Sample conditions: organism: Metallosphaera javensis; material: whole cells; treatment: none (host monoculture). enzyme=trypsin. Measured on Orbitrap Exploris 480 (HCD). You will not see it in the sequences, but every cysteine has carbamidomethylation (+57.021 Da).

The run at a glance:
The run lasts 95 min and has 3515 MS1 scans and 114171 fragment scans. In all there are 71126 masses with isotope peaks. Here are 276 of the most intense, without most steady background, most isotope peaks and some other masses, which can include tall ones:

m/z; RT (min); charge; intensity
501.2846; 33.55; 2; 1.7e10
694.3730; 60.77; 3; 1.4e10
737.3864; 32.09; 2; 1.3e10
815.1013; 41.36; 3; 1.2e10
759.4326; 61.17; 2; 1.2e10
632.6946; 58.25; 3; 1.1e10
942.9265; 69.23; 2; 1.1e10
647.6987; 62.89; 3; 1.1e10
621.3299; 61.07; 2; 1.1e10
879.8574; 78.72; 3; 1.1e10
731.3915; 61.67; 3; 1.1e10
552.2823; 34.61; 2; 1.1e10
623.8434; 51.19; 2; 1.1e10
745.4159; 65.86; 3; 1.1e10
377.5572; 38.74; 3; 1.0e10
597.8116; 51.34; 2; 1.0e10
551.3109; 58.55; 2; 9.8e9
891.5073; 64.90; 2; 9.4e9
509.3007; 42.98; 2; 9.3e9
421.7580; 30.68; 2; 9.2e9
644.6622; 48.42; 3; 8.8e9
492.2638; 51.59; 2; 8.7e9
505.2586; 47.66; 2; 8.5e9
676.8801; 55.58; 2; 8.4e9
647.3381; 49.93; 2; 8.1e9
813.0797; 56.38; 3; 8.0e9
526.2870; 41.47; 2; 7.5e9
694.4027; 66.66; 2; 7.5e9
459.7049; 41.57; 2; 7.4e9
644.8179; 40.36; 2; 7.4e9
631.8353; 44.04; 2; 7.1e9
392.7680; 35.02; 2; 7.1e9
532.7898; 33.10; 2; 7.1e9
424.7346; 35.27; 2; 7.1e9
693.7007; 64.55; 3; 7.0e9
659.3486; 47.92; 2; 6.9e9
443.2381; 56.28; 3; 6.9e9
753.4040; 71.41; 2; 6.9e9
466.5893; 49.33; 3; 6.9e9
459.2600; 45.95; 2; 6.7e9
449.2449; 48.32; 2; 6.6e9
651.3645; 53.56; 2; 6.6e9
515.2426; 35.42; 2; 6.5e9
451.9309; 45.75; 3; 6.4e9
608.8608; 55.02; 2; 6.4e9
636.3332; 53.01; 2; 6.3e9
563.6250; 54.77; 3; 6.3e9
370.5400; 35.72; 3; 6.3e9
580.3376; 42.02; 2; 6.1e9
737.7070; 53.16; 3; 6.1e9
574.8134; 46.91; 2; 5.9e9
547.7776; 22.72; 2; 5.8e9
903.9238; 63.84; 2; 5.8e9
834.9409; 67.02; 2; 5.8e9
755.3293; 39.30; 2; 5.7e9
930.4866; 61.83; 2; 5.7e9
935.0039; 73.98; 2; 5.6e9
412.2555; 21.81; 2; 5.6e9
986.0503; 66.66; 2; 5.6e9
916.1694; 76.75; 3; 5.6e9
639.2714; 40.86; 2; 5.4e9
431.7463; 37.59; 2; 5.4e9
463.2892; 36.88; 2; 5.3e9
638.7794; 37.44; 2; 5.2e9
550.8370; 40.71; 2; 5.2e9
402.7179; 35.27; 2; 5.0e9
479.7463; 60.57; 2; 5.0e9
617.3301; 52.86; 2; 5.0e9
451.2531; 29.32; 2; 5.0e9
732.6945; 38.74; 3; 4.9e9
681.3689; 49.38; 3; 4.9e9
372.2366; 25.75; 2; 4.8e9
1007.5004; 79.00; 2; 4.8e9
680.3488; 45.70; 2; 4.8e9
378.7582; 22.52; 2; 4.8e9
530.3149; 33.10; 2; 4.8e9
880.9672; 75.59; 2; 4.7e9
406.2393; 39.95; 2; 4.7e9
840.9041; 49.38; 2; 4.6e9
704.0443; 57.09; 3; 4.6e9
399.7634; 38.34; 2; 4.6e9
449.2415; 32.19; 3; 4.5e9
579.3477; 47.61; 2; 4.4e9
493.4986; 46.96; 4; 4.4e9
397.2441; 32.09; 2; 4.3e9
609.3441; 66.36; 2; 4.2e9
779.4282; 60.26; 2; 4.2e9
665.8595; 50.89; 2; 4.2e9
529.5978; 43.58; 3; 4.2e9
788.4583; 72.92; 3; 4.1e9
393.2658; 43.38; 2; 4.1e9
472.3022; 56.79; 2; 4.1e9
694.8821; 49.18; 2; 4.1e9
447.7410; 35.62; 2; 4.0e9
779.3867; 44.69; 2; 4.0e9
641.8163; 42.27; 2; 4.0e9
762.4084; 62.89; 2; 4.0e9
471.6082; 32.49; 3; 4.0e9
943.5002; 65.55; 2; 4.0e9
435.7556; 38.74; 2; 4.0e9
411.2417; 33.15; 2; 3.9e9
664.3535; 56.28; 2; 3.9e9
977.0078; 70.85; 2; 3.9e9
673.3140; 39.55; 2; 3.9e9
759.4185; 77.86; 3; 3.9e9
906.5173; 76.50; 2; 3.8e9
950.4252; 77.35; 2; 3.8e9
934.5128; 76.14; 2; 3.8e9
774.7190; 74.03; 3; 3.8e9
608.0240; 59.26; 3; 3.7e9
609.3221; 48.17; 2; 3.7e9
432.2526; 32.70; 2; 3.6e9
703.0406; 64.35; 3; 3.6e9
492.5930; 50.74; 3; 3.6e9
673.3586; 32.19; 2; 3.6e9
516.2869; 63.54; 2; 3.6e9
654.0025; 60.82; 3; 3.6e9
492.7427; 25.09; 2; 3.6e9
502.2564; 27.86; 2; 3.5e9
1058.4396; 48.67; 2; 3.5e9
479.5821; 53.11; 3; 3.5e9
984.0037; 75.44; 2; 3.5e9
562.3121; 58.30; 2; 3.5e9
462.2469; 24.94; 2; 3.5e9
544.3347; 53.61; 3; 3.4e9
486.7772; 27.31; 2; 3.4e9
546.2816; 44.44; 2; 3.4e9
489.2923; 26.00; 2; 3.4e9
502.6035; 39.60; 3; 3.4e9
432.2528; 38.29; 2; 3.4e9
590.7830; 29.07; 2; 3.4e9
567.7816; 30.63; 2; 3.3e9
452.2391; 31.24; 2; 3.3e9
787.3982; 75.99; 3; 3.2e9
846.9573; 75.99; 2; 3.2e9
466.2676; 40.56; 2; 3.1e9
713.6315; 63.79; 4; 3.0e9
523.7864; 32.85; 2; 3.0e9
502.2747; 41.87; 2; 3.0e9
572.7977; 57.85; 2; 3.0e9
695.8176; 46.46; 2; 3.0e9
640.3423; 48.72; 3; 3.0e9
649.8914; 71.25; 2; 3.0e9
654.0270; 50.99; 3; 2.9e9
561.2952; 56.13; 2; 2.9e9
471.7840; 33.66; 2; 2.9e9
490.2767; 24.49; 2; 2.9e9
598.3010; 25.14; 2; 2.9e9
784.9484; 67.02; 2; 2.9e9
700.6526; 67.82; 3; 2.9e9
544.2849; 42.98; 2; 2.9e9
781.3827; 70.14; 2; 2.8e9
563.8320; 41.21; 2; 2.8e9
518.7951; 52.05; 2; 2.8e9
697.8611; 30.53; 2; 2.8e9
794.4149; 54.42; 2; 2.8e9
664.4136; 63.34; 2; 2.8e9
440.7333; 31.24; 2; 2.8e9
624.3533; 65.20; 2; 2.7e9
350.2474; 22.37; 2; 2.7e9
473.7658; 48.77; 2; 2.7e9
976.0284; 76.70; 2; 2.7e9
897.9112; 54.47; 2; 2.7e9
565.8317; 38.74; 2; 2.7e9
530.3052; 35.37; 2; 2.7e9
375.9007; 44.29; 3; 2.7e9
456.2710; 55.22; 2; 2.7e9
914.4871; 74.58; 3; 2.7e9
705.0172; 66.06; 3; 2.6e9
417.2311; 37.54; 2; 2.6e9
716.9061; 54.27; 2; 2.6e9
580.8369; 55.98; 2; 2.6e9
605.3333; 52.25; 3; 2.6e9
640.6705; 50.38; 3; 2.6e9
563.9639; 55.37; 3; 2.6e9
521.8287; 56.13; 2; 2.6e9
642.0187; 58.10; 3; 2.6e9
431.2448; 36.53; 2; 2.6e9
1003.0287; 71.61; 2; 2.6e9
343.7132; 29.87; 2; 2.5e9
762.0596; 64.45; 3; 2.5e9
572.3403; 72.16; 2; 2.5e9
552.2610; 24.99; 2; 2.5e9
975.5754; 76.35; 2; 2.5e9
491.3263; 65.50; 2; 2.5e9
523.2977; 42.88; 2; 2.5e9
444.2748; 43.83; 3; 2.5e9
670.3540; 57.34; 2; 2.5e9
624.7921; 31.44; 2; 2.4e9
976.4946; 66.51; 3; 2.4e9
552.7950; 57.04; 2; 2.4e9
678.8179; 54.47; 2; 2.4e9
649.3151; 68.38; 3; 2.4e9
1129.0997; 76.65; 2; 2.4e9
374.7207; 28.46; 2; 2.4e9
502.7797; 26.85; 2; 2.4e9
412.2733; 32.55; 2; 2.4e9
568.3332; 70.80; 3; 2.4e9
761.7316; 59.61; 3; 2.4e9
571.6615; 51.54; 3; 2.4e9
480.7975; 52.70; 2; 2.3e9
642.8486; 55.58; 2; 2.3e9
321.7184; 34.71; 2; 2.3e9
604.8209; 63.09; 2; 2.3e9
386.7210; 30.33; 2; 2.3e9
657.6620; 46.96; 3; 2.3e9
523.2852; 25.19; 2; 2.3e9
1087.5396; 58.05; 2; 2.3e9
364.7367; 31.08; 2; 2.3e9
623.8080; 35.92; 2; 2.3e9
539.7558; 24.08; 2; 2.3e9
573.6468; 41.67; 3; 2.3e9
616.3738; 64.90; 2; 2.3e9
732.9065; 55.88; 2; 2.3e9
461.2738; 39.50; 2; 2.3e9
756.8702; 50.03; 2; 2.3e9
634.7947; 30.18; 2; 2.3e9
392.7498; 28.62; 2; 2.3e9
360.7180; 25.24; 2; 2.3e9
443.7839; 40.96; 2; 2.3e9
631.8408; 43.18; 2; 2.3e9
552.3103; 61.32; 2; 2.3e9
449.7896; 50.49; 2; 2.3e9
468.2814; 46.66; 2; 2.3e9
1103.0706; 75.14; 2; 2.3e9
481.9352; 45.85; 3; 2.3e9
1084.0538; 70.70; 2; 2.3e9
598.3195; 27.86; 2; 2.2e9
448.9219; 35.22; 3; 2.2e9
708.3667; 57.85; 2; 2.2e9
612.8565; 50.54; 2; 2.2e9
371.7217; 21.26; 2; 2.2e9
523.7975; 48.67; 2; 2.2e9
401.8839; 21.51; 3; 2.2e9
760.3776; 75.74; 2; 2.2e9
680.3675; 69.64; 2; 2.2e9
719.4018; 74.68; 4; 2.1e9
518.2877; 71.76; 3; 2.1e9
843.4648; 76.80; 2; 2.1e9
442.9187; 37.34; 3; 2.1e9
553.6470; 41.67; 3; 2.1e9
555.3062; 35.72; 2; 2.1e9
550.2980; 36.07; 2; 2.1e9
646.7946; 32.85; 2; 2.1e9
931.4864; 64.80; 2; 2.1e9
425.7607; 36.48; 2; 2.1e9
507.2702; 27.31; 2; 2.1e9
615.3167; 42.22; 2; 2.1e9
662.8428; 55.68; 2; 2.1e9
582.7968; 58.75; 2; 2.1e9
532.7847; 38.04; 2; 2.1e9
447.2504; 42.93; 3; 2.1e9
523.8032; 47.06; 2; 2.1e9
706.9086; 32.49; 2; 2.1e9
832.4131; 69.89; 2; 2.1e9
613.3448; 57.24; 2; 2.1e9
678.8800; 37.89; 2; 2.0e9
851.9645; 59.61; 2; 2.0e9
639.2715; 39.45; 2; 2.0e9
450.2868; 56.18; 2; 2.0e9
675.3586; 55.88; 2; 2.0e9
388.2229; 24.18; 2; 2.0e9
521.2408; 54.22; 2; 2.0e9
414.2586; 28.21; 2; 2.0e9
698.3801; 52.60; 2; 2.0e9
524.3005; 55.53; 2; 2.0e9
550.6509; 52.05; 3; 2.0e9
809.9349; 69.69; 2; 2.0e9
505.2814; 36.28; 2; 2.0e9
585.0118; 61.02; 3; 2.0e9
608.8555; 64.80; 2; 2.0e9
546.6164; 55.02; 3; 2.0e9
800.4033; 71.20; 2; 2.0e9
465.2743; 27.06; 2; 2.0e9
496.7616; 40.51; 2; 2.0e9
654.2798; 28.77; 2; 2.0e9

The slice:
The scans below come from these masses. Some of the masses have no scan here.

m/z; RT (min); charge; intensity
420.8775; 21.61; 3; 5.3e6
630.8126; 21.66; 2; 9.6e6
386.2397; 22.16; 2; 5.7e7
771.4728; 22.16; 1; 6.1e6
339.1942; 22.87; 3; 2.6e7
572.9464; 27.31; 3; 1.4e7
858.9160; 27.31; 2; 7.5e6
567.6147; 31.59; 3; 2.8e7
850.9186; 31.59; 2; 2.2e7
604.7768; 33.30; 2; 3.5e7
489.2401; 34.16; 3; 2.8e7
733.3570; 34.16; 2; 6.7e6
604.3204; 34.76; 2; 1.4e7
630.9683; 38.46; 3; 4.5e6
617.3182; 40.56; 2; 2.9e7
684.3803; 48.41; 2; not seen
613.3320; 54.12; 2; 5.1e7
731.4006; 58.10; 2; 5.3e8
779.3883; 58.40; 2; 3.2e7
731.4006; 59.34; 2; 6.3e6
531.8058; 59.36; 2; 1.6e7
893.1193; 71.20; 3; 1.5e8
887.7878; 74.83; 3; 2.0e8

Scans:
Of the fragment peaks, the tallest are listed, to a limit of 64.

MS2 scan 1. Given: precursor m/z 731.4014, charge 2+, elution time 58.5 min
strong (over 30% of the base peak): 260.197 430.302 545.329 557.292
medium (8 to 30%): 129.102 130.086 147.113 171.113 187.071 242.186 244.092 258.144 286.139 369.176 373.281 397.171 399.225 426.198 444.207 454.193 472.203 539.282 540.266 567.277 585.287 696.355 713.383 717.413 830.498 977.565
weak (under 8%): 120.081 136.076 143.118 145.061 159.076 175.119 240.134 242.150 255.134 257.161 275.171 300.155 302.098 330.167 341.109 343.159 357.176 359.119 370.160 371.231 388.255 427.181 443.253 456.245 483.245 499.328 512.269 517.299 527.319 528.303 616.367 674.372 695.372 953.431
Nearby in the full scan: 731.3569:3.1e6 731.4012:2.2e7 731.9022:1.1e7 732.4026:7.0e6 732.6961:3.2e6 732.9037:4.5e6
Assignment: LGADQFITVEIQK 99%
Peak labels:
120.081  imm F
129.102  y1-H2O
130.086  y1-NH3
143.118  a2
147.113  y1
171.113  b2
242.150  b3
257.161  y2-H2O
258.144  y2-NH3
275.171  y2
357.176  b4
371.231  y3-NH3
388.255  y3
517.299  y4
616.367  y5
717.413  y6
830.498  y7
977.565  y8

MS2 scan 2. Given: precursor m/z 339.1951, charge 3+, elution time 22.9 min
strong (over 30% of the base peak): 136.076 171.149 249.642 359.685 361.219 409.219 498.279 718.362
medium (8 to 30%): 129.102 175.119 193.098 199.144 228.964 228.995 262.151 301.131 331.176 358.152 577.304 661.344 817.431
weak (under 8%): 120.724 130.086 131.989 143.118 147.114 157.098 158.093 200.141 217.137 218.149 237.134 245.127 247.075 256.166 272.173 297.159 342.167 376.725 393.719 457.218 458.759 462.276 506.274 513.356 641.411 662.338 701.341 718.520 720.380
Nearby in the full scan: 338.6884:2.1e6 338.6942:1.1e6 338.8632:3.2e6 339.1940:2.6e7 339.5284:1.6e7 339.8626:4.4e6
Assignment: VVVGYHVSR 99%
Peak labels:
129.102  int. VG-CO
136.076  imm Y
157.098  int. VG
158.093  y1-NH3
171.149  a2
175.119  y1
199.144  b2
237.134  int. HV
245.127  y2-NH3
249.642  y4++
256.166  int. VVG
262.151  y2
301.131  int. YH
331.176  y5++
358.152  int. GYH
359.685  y6++
361.219  y3
409.219  y7++
457.218  int. VGYH
458.759  y8++
498.279  y4
661.344  y5
701.341  y6-NH3
718.362  y6
817.431  y7

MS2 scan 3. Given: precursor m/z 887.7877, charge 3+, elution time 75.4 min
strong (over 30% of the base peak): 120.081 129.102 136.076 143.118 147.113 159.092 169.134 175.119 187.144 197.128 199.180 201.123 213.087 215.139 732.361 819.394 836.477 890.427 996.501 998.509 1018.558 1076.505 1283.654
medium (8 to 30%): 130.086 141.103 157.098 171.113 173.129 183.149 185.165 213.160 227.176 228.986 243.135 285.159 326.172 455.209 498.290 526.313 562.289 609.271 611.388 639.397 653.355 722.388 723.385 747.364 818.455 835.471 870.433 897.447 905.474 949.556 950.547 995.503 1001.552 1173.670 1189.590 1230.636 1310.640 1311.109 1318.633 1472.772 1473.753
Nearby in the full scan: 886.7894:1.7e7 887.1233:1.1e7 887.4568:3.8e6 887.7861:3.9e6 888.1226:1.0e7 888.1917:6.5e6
Assignment: FKALTQDSLPEIEIWASPEDMLK 90%
Peak labels:
120.081  imm F
129.102  y1-H2O
130.086  y1-NH3
147.113  y1
159.092  imm W
732.361  y6
819.394  y7
890.427  y8
1076.505  y9
1189.590  y10
1230.636  b11
1318.633  y11
1472.772  b13

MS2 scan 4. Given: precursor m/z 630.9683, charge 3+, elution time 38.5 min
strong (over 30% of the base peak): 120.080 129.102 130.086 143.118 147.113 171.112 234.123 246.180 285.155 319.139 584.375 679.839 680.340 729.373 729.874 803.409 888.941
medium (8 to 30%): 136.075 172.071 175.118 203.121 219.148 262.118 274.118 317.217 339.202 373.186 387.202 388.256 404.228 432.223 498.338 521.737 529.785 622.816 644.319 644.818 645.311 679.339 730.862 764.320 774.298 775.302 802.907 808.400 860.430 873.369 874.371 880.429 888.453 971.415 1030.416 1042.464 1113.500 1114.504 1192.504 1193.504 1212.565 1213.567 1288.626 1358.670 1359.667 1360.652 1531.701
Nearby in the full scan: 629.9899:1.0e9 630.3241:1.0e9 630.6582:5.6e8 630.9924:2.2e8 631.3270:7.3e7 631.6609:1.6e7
Assignment: KEQYEVIHYDFYEK 35%; other 65%
Peak labels:
120.080  imm F
129.102  y1-H2O
130.086  y1-NH3
136.075  imm Y
147.113  y1
1114.504  y8
1213.567  y9
Looks chimeric with: IGNFVANDSDRDPVAAVK/3 at m/z 629.99, with b2 171.112, y2 246.180, b3 285.155, y3 317.217, y4 388.256, b4 432.223, y6 584.375

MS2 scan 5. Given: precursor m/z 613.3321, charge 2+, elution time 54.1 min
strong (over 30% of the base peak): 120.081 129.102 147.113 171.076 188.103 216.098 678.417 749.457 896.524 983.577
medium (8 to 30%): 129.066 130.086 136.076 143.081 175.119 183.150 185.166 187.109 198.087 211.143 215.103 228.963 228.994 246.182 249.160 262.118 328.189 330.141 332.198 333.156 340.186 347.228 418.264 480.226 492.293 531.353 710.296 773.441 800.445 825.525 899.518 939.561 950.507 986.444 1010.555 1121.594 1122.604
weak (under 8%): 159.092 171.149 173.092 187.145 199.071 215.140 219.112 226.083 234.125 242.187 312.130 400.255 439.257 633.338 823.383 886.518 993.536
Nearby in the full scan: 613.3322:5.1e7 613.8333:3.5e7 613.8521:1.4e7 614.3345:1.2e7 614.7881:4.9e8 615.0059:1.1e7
Assignment: NTNFAFLATVK 99%
Peak labels:
120.081  imm F
129.102  y1-H2O
130.086  y1-NH3
147.113  y1
173.092  int. AT
188.103  a2
198.087  b2-H2O
199.071  b2-NH3
216.098  b2
219.112  int. FA
234.125  int. NF-CO
246.182  y2
262.118  int. NF
312.130  b3-H2O
330.141  b3
332.198  int. AFL
333.156  int. NFA
347.228  y3
400.255  y4-H2O
418.264  y4
480.226  int. NFAF
531.353  y5
678.417  y6
749.457  y7
896.524  y8
993.536  y9-NH3
1010.555  y9

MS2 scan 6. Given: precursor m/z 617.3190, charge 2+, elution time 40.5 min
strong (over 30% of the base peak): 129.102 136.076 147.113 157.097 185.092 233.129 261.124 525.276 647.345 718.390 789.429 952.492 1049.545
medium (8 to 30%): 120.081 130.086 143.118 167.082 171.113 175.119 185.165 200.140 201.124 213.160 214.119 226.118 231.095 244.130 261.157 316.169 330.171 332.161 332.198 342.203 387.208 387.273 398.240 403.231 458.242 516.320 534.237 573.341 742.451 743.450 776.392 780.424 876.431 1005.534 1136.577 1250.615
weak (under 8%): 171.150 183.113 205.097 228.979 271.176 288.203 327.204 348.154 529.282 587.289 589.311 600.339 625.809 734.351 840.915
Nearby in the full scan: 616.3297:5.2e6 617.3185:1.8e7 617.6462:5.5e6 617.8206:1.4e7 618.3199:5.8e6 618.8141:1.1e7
Assignment: PSPYAAMLAANK 99%
Peak labels:
129.102  y1-H2O
130.086  y1-NH3
136.076  imm Y
147.113  y1
157.097  a2
167.082  b2-H2O
185.092  b2
233.129  int. PY-CO
244.130  y2-NH3
261.124  int. PY
261.157  y2
316.169  int. AML
332.161  int. PYA
348.154  int. SPY
387.208  int. AAML
403.231  y4
516.320  y5
525.276  y10++
534.237  int. PYAAM
587.289  b6
718.390  y7
789.429  y8
952.492  y9
1049.545  y10
1136.577  y11

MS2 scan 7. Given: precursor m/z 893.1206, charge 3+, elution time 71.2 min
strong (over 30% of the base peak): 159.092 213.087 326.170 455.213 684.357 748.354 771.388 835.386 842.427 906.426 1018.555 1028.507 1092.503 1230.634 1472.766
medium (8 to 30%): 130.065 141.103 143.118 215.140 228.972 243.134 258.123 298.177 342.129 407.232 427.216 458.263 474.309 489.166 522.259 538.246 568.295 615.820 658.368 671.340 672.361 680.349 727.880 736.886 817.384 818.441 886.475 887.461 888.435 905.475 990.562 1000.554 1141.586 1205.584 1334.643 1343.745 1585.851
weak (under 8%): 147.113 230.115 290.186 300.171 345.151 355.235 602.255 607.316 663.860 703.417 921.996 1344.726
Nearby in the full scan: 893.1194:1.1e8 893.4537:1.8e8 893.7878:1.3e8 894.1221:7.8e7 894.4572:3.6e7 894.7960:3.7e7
Against scan 3, this peptide measures about 16.00 Da heavier. The peaks in common include that scan's b11, b13 and y1. Moved by the same mass: scan 3's y6 to 748.354, y7 to 835.386, y8 to 906.426, y9 to 1092.503, y10 to 1205.584.
Assignment: FKALTQDSLPEIEIWASPEDM[+15.9949]LK 90%
Peak labels:
147.113  y1
159.092  imm W
215.140  int. LT
230.115  int. TQ
243.134  int. EI
258.123  int. WA
298.177  int. SLP
300.171  int. IW
342.129  int. PED
407.232  y3
427.216  int. SLPE
458.263  y4-CH4SO
489.166  int. PEDM[+15.9949]
522.259  y4
538.246  y9-NH3++
607.316  b11-NH3++
615.820  b11++
663.860  b12-NH3++
672.361  b12++
684.357  y6-CH4SO
727.880  b13-H2O++
736.886  b13++
748.354  y6
771.388  y7-CH4SO
817.384  y7-H2O
835.386  y7
842.427  y8-CH4SO
886.475  b15++
906.426  y8
921.996  b16++
1028.507  y9-CH4SO
1092.503  y9
1141.586  y10-CH4SO
1205.584  y10
1230.634  b11
1334.643  y11
1472.766  b13
1585.851  b14

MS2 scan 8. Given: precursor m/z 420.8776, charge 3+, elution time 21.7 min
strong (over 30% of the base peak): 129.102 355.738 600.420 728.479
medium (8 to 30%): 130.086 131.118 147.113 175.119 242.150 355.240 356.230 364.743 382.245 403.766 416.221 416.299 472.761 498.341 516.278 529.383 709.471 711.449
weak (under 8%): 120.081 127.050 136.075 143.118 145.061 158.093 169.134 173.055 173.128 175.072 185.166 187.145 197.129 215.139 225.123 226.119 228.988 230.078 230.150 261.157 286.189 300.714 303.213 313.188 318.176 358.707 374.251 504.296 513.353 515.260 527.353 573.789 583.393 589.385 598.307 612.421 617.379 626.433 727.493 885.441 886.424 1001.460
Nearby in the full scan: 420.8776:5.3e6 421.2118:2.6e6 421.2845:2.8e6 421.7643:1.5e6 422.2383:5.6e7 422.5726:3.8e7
Assignment: GGDSLDREIGNK 90%
Peak labels:
129.102  y1-H2O
130.086  y1-NH3
147.113  y1
230.078  b3
261.157  y2
318.176  y3
358.707  y6++
416.221  y7++
472.761  y8++
516.278  y9++
573.789  y10++

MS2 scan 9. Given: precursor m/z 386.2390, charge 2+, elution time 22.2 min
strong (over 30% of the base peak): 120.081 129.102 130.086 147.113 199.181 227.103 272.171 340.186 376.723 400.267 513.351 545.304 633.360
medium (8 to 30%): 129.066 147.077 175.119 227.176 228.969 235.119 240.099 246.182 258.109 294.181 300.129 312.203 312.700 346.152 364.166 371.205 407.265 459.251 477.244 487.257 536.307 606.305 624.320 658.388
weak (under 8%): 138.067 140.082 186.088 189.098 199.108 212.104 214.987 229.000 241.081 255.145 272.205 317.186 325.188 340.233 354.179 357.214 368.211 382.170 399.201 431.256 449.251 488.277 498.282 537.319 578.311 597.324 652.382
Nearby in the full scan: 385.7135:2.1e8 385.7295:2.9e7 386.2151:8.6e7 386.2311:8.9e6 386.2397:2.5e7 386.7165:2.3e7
Assignment: LLGGGQVK 95%
Peak labels:
129.102  y1-H2O
130.086  y1-NH3
147.113  y1
199.181  a2
227.176  b2
246.182  y2
300.129  int. GGGQ
357.214  y3-NH3
431.256  y4
488.277  y5
545.304  y6
658.388  y7

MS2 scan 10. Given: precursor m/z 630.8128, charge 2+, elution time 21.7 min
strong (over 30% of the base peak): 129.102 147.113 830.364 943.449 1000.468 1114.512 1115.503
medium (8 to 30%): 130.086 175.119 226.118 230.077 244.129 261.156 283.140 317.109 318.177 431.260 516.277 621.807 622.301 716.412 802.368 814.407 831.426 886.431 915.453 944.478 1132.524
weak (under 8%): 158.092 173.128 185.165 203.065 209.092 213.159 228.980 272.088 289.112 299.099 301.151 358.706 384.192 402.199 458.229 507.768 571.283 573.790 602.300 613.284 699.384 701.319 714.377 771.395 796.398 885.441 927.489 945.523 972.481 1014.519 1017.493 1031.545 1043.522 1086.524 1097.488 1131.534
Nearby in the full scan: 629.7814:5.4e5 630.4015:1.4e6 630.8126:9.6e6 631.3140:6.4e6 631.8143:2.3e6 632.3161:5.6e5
The same neutral mass as scan 8, in a different charge state and at about the same time. Shared peaks include that scan's b3, y1, y2, y3, y6++, y9++ and y10++.
Assignment: GGDSLDREIGNK 99%
Peak labels:
129.102  y1-H2O
130.086  y1-NH3
147.113  y1
203.065  int. DS
230.077  b3
244.129  y2-NH3
261.156  y2
289.112  a4
299.099  b4-H2O
301.151  y3-NH3
317.109  b4
318.177  y3
358.706  y6++
431.260  y4
507.768  y9-NH3++
516.277  y9++
573.790  y10++
602.300  y11++
621.807  parent-H2O++
622.301  parent-NH3++
699.384  y6-NH3
701.319  b7
802.368  a8
814.407  y7-NH3
830.364  b8
831.426  y7
915.453  a9
927.489  y8-NH3
943.449  b9
1000.468  b10
1014.519  y9-NH3
1031.545  y9
1086.524  a11
1097.488  b11-NH3
1114.512  b11

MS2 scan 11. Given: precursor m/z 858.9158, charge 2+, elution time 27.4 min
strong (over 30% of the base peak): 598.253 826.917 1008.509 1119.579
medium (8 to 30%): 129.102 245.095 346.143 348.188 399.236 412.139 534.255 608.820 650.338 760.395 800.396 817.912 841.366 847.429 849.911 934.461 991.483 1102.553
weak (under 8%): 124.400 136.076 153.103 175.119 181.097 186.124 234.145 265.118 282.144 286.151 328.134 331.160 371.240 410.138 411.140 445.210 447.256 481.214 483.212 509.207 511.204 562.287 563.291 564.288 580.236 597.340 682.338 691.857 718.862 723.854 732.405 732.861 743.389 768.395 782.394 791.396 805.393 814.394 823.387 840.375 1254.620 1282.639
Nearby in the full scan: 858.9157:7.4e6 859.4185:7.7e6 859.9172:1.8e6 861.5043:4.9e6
Assignment: RELPTYSSGKPM[+15.9949]TYA 99%
Peak labels:
136.076  imm Y
286.151  b2
328.134  int. PM[+15.9949]T-H2O
346.143  int. PM[+15.9949]T
371.240  a3
399.236  b3
509.207  int. PM[+15.9949]TY
534.255  y5-CH4SO
597.340  b5
598.253  y5
608.820  b11++
682.338  b12++
723.854  b13-H2O++
732.405  a6
732.861  b13++
760.395  b6
805.393  b14-H2O++
814.394  b14++
826.917  parent-CH4SO++
847.429  b7
849.911  parent-H2O++
934.461  b8
991.483  b9
1102.553  b10-NH3
1119.579  b10

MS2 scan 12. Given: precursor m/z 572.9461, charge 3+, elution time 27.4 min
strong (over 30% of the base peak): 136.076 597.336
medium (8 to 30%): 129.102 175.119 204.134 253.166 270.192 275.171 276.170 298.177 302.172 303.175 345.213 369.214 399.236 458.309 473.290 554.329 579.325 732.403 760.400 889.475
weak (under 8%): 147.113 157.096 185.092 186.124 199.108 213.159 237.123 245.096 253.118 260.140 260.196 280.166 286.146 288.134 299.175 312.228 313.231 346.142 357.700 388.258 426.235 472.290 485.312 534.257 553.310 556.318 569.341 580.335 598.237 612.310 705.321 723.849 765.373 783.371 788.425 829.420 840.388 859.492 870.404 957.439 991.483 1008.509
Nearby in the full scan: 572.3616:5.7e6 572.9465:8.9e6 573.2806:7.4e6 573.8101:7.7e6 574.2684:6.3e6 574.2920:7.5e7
The same neutral mass as scan 11, in a different charge state and at about the same time. The peaks in common include that scan's b3, b5, b6 and b9.
Assignment: RELPTYSSGKPM[+15.9949]TYA 99%
Peak labels:
136.076  imm Y
253.118  y2
299.175  b5++
346.142  int. PM[+15.9949]T
399.236  b3
534.257  y5-CH4SO
569.341  a5
579.325  b5-H2O
597.336  b5
732.403  a6
760.400  b6
783.371  y7
829.420  b7-H2O
870.404  y8
957.439  y9
991.483  b9

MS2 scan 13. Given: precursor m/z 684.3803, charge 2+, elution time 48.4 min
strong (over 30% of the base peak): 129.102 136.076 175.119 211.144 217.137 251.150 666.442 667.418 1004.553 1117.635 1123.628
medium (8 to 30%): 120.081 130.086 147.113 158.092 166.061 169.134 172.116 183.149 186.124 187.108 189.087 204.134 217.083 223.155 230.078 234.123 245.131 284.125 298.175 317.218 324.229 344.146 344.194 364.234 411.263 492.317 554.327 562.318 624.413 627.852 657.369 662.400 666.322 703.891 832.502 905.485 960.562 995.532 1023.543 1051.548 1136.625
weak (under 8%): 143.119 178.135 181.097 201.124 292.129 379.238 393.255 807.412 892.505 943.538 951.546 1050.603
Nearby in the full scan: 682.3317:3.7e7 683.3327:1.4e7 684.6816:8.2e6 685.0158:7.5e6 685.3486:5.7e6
Assignment: MIYQYRPVIGK 99%
Peak labels:
129.102  y1-H2O
130.086  y1-NH3
136.076  imm Y
147.113  y1
186.124  y2-H2O
187.108  y2-NH3
204.134  y2
217.137  a2
245.131  b2
317.218  y3
562.318  y9++
832.502  y7
943.538  y8-NH3
960.562  y8
1023.543  a8
1051.548  b8
1123.628  y9

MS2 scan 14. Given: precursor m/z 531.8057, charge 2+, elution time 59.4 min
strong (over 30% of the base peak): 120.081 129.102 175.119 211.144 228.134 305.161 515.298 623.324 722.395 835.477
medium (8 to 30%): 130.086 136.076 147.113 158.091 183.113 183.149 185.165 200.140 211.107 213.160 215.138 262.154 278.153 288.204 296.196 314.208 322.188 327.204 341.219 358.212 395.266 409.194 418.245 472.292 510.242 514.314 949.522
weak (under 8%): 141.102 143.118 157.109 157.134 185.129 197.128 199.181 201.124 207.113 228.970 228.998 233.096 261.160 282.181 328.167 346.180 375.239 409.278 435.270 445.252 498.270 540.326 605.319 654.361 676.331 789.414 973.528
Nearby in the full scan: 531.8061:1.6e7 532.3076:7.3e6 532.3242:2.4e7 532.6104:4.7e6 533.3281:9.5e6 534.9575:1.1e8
Assignment: INLVLTMMK 99%
Peak labels:
129.102  y1-H2O
130.086  y1-NH3
147.113  y1
200.140  a2
211.107  b2-NH3
228.134  b2
278.153  y2
296.196  int. VLT-H2O
314.208  int. VLT
327.204  int. NLV
328.167  int. LTM-H2O
341.219  b3
346.180  int. LTM
409.194  y3
418.245  y7++
510.242  y4
605.319  y5-H2O
623.324  y5
722.395  y6
835.477  y7
949.522  y8

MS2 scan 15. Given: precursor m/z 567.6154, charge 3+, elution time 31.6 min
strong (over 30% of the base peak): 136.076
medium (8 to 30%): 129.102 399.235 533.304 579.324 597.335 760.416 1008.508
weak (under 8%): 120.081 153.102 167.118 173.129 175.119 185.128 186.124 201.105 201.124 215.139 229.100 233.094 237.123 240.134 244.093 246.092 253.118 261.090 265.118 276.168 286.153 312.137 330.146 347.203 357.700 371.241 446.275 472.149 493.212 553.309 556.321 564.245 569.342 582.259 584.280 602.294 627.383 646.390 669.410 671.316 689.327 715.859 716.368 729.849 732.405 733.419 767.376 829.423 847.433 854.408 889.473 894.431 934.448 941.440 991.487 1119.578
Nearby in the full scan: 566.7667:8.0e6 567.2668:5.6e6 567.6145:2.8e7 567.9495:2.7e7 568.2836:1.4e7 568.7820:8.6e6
Relative to scan 12, this peptide measures about 15.99 Da lighter. Shared peaks include that scan's b3, b5, b9 and y2. Moved by the same mass: scan 12's y7 to 767.376, y8 to 854.408, y9 to 941.440.
Assignment: RELPTYSSGKPMTYA 99%
Peak labels:
136.076  imm Y
186.124  int. GK
201.105  int. PM-CO
229.100  int. PM
233.094  int. MT
237.123  int. TY-CO
240.134  b4-NH3++
253.118  y2
265.118  int. TY
286.153  b2
312.137  int. PMT-H2O
330.146  int. PMT
371.241  a3
399.235  b3
493.212  int. PMTY
564.245  y5-H2O
569.342  a5
579.324  b5-H2O
582.259  y5
597.335  b5
715.859  b13-H2O++
767.376  y7
829.423  b7-H2O
847.433  b7
854.408  y8
941.440  y9
991.487  b9
1119.578  b10
Looks chimeric with: GGMENISVTAR/2 at m/z 567.78, with y1 175.119, b3 246.092, y3 347.203, y4 446.275, y5 533.304, y6 646.390, y8 889.473

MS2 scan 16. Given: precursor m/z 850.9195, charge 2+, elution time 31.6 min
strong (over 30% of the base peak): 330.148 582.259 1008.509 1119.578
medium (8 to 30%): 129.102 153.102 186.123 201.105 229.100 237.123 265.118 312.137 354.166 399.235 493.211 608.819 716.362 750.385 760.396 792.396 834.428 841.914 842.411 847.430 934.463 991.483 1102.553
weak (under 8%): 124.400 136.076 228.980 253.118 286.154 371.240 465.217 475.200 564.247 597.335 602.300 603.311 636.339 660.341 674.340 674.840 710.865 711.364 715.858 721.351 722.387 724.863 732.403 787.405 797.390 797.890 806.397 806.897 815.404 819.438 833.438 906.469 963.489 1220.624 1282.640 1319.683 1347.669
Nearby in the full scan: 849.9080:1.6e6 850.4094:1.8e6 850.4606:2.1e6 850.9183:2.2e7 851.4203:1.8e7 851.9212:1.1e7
Same neutral mass as scan 15, in a different charge state and at about the same time. Shared peaks include that scan's b2, b3, b5, b7, b9, b10, y2 and y5.
Assignment: RELPTYSSGKPMTYA 99%
Peak labels:
136.076  imm Y
186.123  int. GK
201.105  int. PM-CO
229.100  int. PM
237.123  int. TY-CO
253.118  y2
265.118  int. TY
286.154  b2
312.137  int. PMT-H2O
330.148  int. PMT
354.166  y3
371.240  a3
399.235  b3
493.211  int. PMTY
564.247  y5-H2O
582.259  y5
597.335  b5
608.819  b11++
674.340  b12++
674.840  b12++ isotope
715.858  b13-H2O++
716.362  b13-H2O++ isotope
724.863  b13++
732.403  a6
760.396  b6
797.390  b14-H2O++
797.890  b14-H2O++ isotope
806.397  b14++
806.897  b14++ isotope
819.438  a7
841.914  parent-H2O++
842.411  parent-NH3++
847.430  b7
906.469  a8
934.463  b8
963.489  a9
991.483  b9
1102.553  b10-NH3
1119.578  b10
1319.683  a12
1347.669  b12

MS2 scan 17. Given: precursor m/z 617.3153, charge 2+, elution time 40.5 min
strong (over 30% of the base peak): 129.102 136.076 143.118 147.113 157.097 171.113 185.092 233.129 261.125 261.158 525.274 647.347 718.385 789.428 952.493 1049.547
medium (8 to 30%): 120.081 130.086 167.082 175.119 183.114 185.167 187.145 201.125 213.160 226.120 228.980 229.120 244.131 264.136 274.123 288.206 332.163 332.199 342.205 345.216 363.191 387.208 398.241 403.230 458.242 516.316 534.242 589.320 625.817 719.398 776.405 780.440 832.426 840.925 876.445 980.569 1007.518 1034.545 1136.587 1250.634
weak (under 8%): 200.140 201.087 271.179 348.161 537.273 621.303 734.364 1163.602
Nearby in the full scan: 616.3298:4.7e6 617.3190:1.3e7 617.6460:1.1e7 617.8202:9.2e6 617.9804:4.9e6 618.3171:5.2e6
Same precursor as scan 6 and at about the same time. Recurring here: that scan's y4, y5, y7, y8, y9, y10, y10++ and y11.
Assignment: PSPYAAMLAANK 90%
Peak labels:
129.102  y1-H2O
130.086  y1-NH3
136.076  imm Y
147.113  y1
157.097  a2
167.082  b2-H2O
185.092  b2
233.129  int. PY-CO
244.131  y2-NH3
261.125  int. PY
261.158  y2
264.136  b3-H2O
274.123  int. AAM
332.163  int. PYA
332.199  y3
387.208  int. AAML
403.230  y4
516.316  y5
525.274  y10++
534.242  int. PYAAM
647.347  y6
718.385  y7
789.428  y8
952.493  y9
1049.547  y10
1136.587  y11

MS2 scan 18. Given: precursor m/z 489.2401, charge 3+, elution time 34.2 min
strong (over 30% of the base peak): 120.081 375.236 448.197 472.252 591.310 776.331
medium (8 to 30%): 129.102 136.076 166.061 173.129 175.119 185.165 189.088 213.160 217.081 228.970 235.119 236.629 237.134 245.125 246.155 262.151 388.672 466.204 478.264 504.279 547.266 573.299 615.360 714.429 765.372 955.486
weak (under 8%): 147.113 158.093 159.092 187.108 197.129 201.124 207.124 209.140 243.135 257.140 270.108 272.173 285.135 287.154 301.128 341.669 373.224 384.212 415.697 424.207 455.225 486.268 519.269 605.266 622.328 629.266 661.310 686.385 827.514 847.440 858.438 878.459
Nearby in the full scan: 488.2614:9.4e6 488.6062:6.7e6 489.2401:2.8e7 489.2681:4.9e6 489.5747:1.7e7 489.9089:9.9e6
Assignment: FYHVNDVSEISR 99%
Peak labels:
120.081  imm F
136.076  imm Y
158.093  y1-NH3
173.129  int. IS-CO
175.119  y1
187.108  int. VS
189.088  int. SE-CO
201.124  int. IS
209.140  int. HV-CO
217.081  int. SE
237.134  int. HV
243.135  int. EI
245.125  y2-NH3
262.151  y2
287.154  y5-H2O++
301.128  int. YH
375.236  y3
388.672  b6++
448.197  b3
466.204  int. HVND
486.268  y4-H2O
504.279  y4
519.269  a4
547.266  b4
573.299  y5-H2O
591.310  y5
661.310  b5
776.331  b6

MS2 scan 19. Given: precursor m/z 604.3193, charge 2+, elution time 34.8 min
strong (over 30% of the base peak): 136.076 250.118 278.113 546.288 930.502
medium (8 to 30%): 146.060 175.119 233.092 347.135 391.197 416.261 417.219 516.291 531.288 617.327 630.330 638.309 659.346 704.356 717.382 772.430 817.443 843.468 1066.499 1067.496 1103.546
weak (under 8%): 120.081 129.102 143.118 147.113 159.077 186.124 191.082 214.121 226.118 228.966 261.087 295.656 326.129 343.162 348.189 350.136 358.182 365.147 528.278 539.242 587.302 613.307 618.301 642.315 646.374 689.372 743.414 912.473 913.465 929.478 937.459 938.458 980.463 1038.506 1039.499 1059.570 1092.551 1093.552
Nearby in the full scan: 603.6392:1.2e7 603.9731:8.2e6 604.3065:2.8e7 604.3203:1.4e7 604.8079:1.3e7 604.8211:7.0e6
Assignment: NYLISAPTGSGK 99%
Peak labels:
129.102  y1-H2O
136.076  imm Y
147.113  y1
159.077  int. SA
186.124  y2-H2O
250.118  a2
261.087  b2-NH3
278.113  b2
343.162  int. PTGS
348.189  y4
391.197  b3
528.278  y6-H2O
546.288  y6
617.327  y7
704.356  y8
817.443  y9

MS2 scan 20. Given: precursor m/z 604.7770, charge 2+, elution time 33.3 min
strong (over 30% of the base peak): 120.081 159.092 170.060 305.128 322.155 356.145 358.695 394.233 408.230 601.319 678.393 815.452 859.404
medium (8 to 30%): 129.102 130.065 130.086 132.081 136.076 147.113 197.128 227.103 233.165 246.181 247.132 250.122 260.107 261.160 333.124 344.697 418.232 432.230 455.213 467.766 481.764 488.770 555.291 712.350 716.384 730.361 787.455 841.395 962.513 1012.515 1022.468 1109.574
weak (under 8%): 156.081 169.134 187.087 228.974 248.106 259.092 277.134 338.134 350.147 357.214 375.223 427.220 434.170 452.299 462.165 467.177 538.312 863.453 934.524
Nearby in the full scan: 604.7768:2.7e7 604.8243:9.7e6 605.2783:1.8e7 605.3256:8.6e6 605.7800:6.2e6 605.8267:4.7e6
Assignment: WYEEPEEVK 99%
Peak labels:
129.102  y1-H2O
130.086  y1-NH3
136.076  imm Y
147.113  y1
159.092  imm W
246.181  y2
322.155  a2
338.134  int. EEP-H2O
350.147  b2
356.145  int. EEP
357.214  y3-H2O
375.223  y3
455.213  int. PEEV
601.319  y5
712.350  y6-H2O
730.361  y6
841.395  y7-H2O
859.404  y7
1022.468  y8

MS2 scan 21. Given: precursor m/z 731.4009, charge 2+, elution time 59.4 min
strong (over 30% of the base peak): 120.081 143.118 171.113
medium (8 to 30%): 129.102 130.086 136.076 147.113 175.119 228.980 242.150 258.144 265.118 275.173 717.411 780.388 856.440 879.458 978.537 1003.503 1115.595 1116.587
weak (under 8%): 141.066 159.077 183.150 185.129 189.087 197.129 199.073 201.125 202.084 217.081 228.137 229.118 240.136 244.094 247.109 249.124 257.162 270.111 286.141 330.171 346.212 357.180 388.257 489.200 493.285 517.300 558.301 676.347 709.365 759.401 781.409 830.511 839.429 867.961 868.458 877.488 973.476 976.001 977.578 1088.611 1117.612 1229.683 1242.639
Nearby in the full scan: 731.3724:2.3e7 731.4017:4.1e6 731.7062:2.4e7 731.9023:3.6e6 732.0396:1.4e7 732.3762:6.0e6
The same precursor as scan 1. Recurring here: scan 1's b4, y1, y2, y3, y4, y6, y7 and y8.
Assignment: LGADQFITVEIQK 99%
Peak labels:
120.081  imm F
129.102  y1-H2O
130.086  y1-NH3
143.118  a2
147.113  y1
171.113  b2
201.125  int. TV
229.118  int. VE
242.150  b3
244.094  int. DQ
257.162  y2-H2O
258.144  y2-NH3
275.173  y2
357.180  b4
388.257  y3
517.300  y4
717.411  y6
830.511  y7
977.578  y8
1088.611  y9-NH3

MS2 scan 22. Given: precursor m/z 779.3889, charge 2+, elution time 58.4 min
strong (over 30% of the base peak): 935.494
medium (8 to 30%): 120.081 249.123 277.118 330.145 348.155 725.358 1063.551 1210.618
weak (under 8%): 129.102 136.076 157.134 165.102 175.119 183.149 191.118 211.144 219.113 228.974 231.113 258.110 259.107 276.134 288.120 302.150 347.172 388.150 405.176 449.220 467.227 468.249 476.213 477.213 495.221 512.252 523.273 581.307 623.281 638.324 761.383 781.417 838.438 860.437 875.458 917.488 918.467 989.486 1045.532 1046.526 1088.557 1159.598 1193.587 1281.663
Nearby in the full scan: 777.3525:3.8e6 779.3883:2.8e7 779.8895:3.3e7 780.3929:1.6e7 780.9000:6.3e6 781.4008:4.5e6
Assignment: EFAFQPLSGGSYVR 99%
Peak labels:
120.081  imm F
136.076  imm Y
175.119  y1
183.149  int. PL-CO
191.118  int. FA-CO
211.144  int. PL
219.113  int. FA
249.123  a2
259.107  b2-H2O
276.134  int. FQ
277.118  b2
330.145  b3-H2O
347.172  int. AFQ
348.155  b3
467.227  a4
468.249  y9++
477.213  b4-H2O
495.221  b4
523.273  y10-H2O++
581.307  y5
623.281  b5
638.324  y6
725.358  y7
838.438  y8
917.488  y9-H2O
918.467  y9-NH3
935.494  y9
1045.532  y10-H2O
1046.526  y10-NH3
1063.551  y10
1193.587  y11-NH3
1210.618  y11
1281.663  y12

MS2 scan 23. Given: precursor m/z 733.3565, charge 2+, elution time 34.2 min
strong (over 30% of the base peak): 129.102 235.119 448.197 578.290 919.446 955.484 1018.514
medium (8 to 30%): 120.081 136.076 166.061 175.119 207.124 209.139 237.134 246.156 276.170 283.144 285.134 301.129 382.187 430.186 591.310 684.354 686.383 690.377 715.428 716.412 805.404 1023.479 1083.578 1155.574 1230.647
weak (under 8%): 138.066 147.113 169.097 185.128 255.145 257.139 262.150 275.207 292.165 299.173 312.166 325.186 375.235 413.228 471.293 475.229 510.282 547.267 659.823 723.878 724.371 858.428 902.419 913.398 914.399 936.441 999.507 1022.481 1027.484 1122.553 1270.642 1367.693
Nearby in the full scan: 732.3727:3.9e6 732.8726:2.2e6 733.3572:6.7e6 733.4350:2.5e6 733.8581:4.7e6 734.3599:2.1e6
The same neutral mass as scan 18, in a different charge state and at about the same time. Shared peaks include scan 18's b3, b4, y1, y2, y3 and y5.
Assignment: FYHVNDVSEISR 99%
Peak labels:
120.081  imm F
136.076  imm Y
175.119  y1
209.139  int. HV-CO
237.134  int. HV
262.150  y2
283.144  a2
301.129  int. YH
375.235  y3
430.186  b3-H2O
448.197  b3
547.267  b4
578.290  y10++
591.310  y5
659.823  y11++
690.377  y6
805.404  y7
902.419  y8-NH3
919.446  y8
1018.514  y9
1155.574  y10

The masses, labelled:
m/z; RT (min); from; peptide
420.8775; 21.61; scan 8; GGDSLDREIGNK
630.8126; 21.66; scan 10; GGDSLDREIGNK
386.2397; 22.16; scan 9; LLGGGQVK
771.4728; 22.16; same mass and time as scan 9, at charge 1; LLGGGQVK
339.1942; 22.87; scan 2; VVVGYHVSR
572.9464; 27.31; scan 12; RELPTYSSGKPM[+15.9949]TYA
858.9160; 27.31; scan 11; RELPTYSSGKPM[+15.9949]TYA
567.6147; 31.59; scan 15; RELPTYSSGKPMTYA
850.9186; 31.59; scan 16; RELPTYSSGKPMTYA
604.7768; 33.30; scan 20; WYEEPEEVK
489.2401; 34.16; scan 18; FYHVNDVSEISR
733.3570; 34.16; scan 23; FYHVNDVSEISR
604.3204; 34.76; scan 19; NYLISAPTGSGK
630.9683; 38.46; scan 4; KEQYEVIHYDFYEK (only a guess)
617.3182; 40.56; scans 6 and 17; PSPYAAMLAANK
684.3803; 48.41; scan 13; MIYQYRPVIGK
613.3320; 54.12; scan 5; NTNFAFLATVK
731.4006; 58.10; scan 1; LGADQFITVEIQK
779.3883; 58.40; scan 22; EFAFQPLSGGSYVR
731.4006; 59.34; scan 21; LGADQFITVEIQK
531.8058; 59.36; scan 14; INLVLTMMK
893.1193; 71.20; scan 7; FKALTQDSLPEIEIWASPEDM[+15.9949]LK
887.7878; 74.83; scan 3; FKALTQDSLPEIEIWASPEDMLK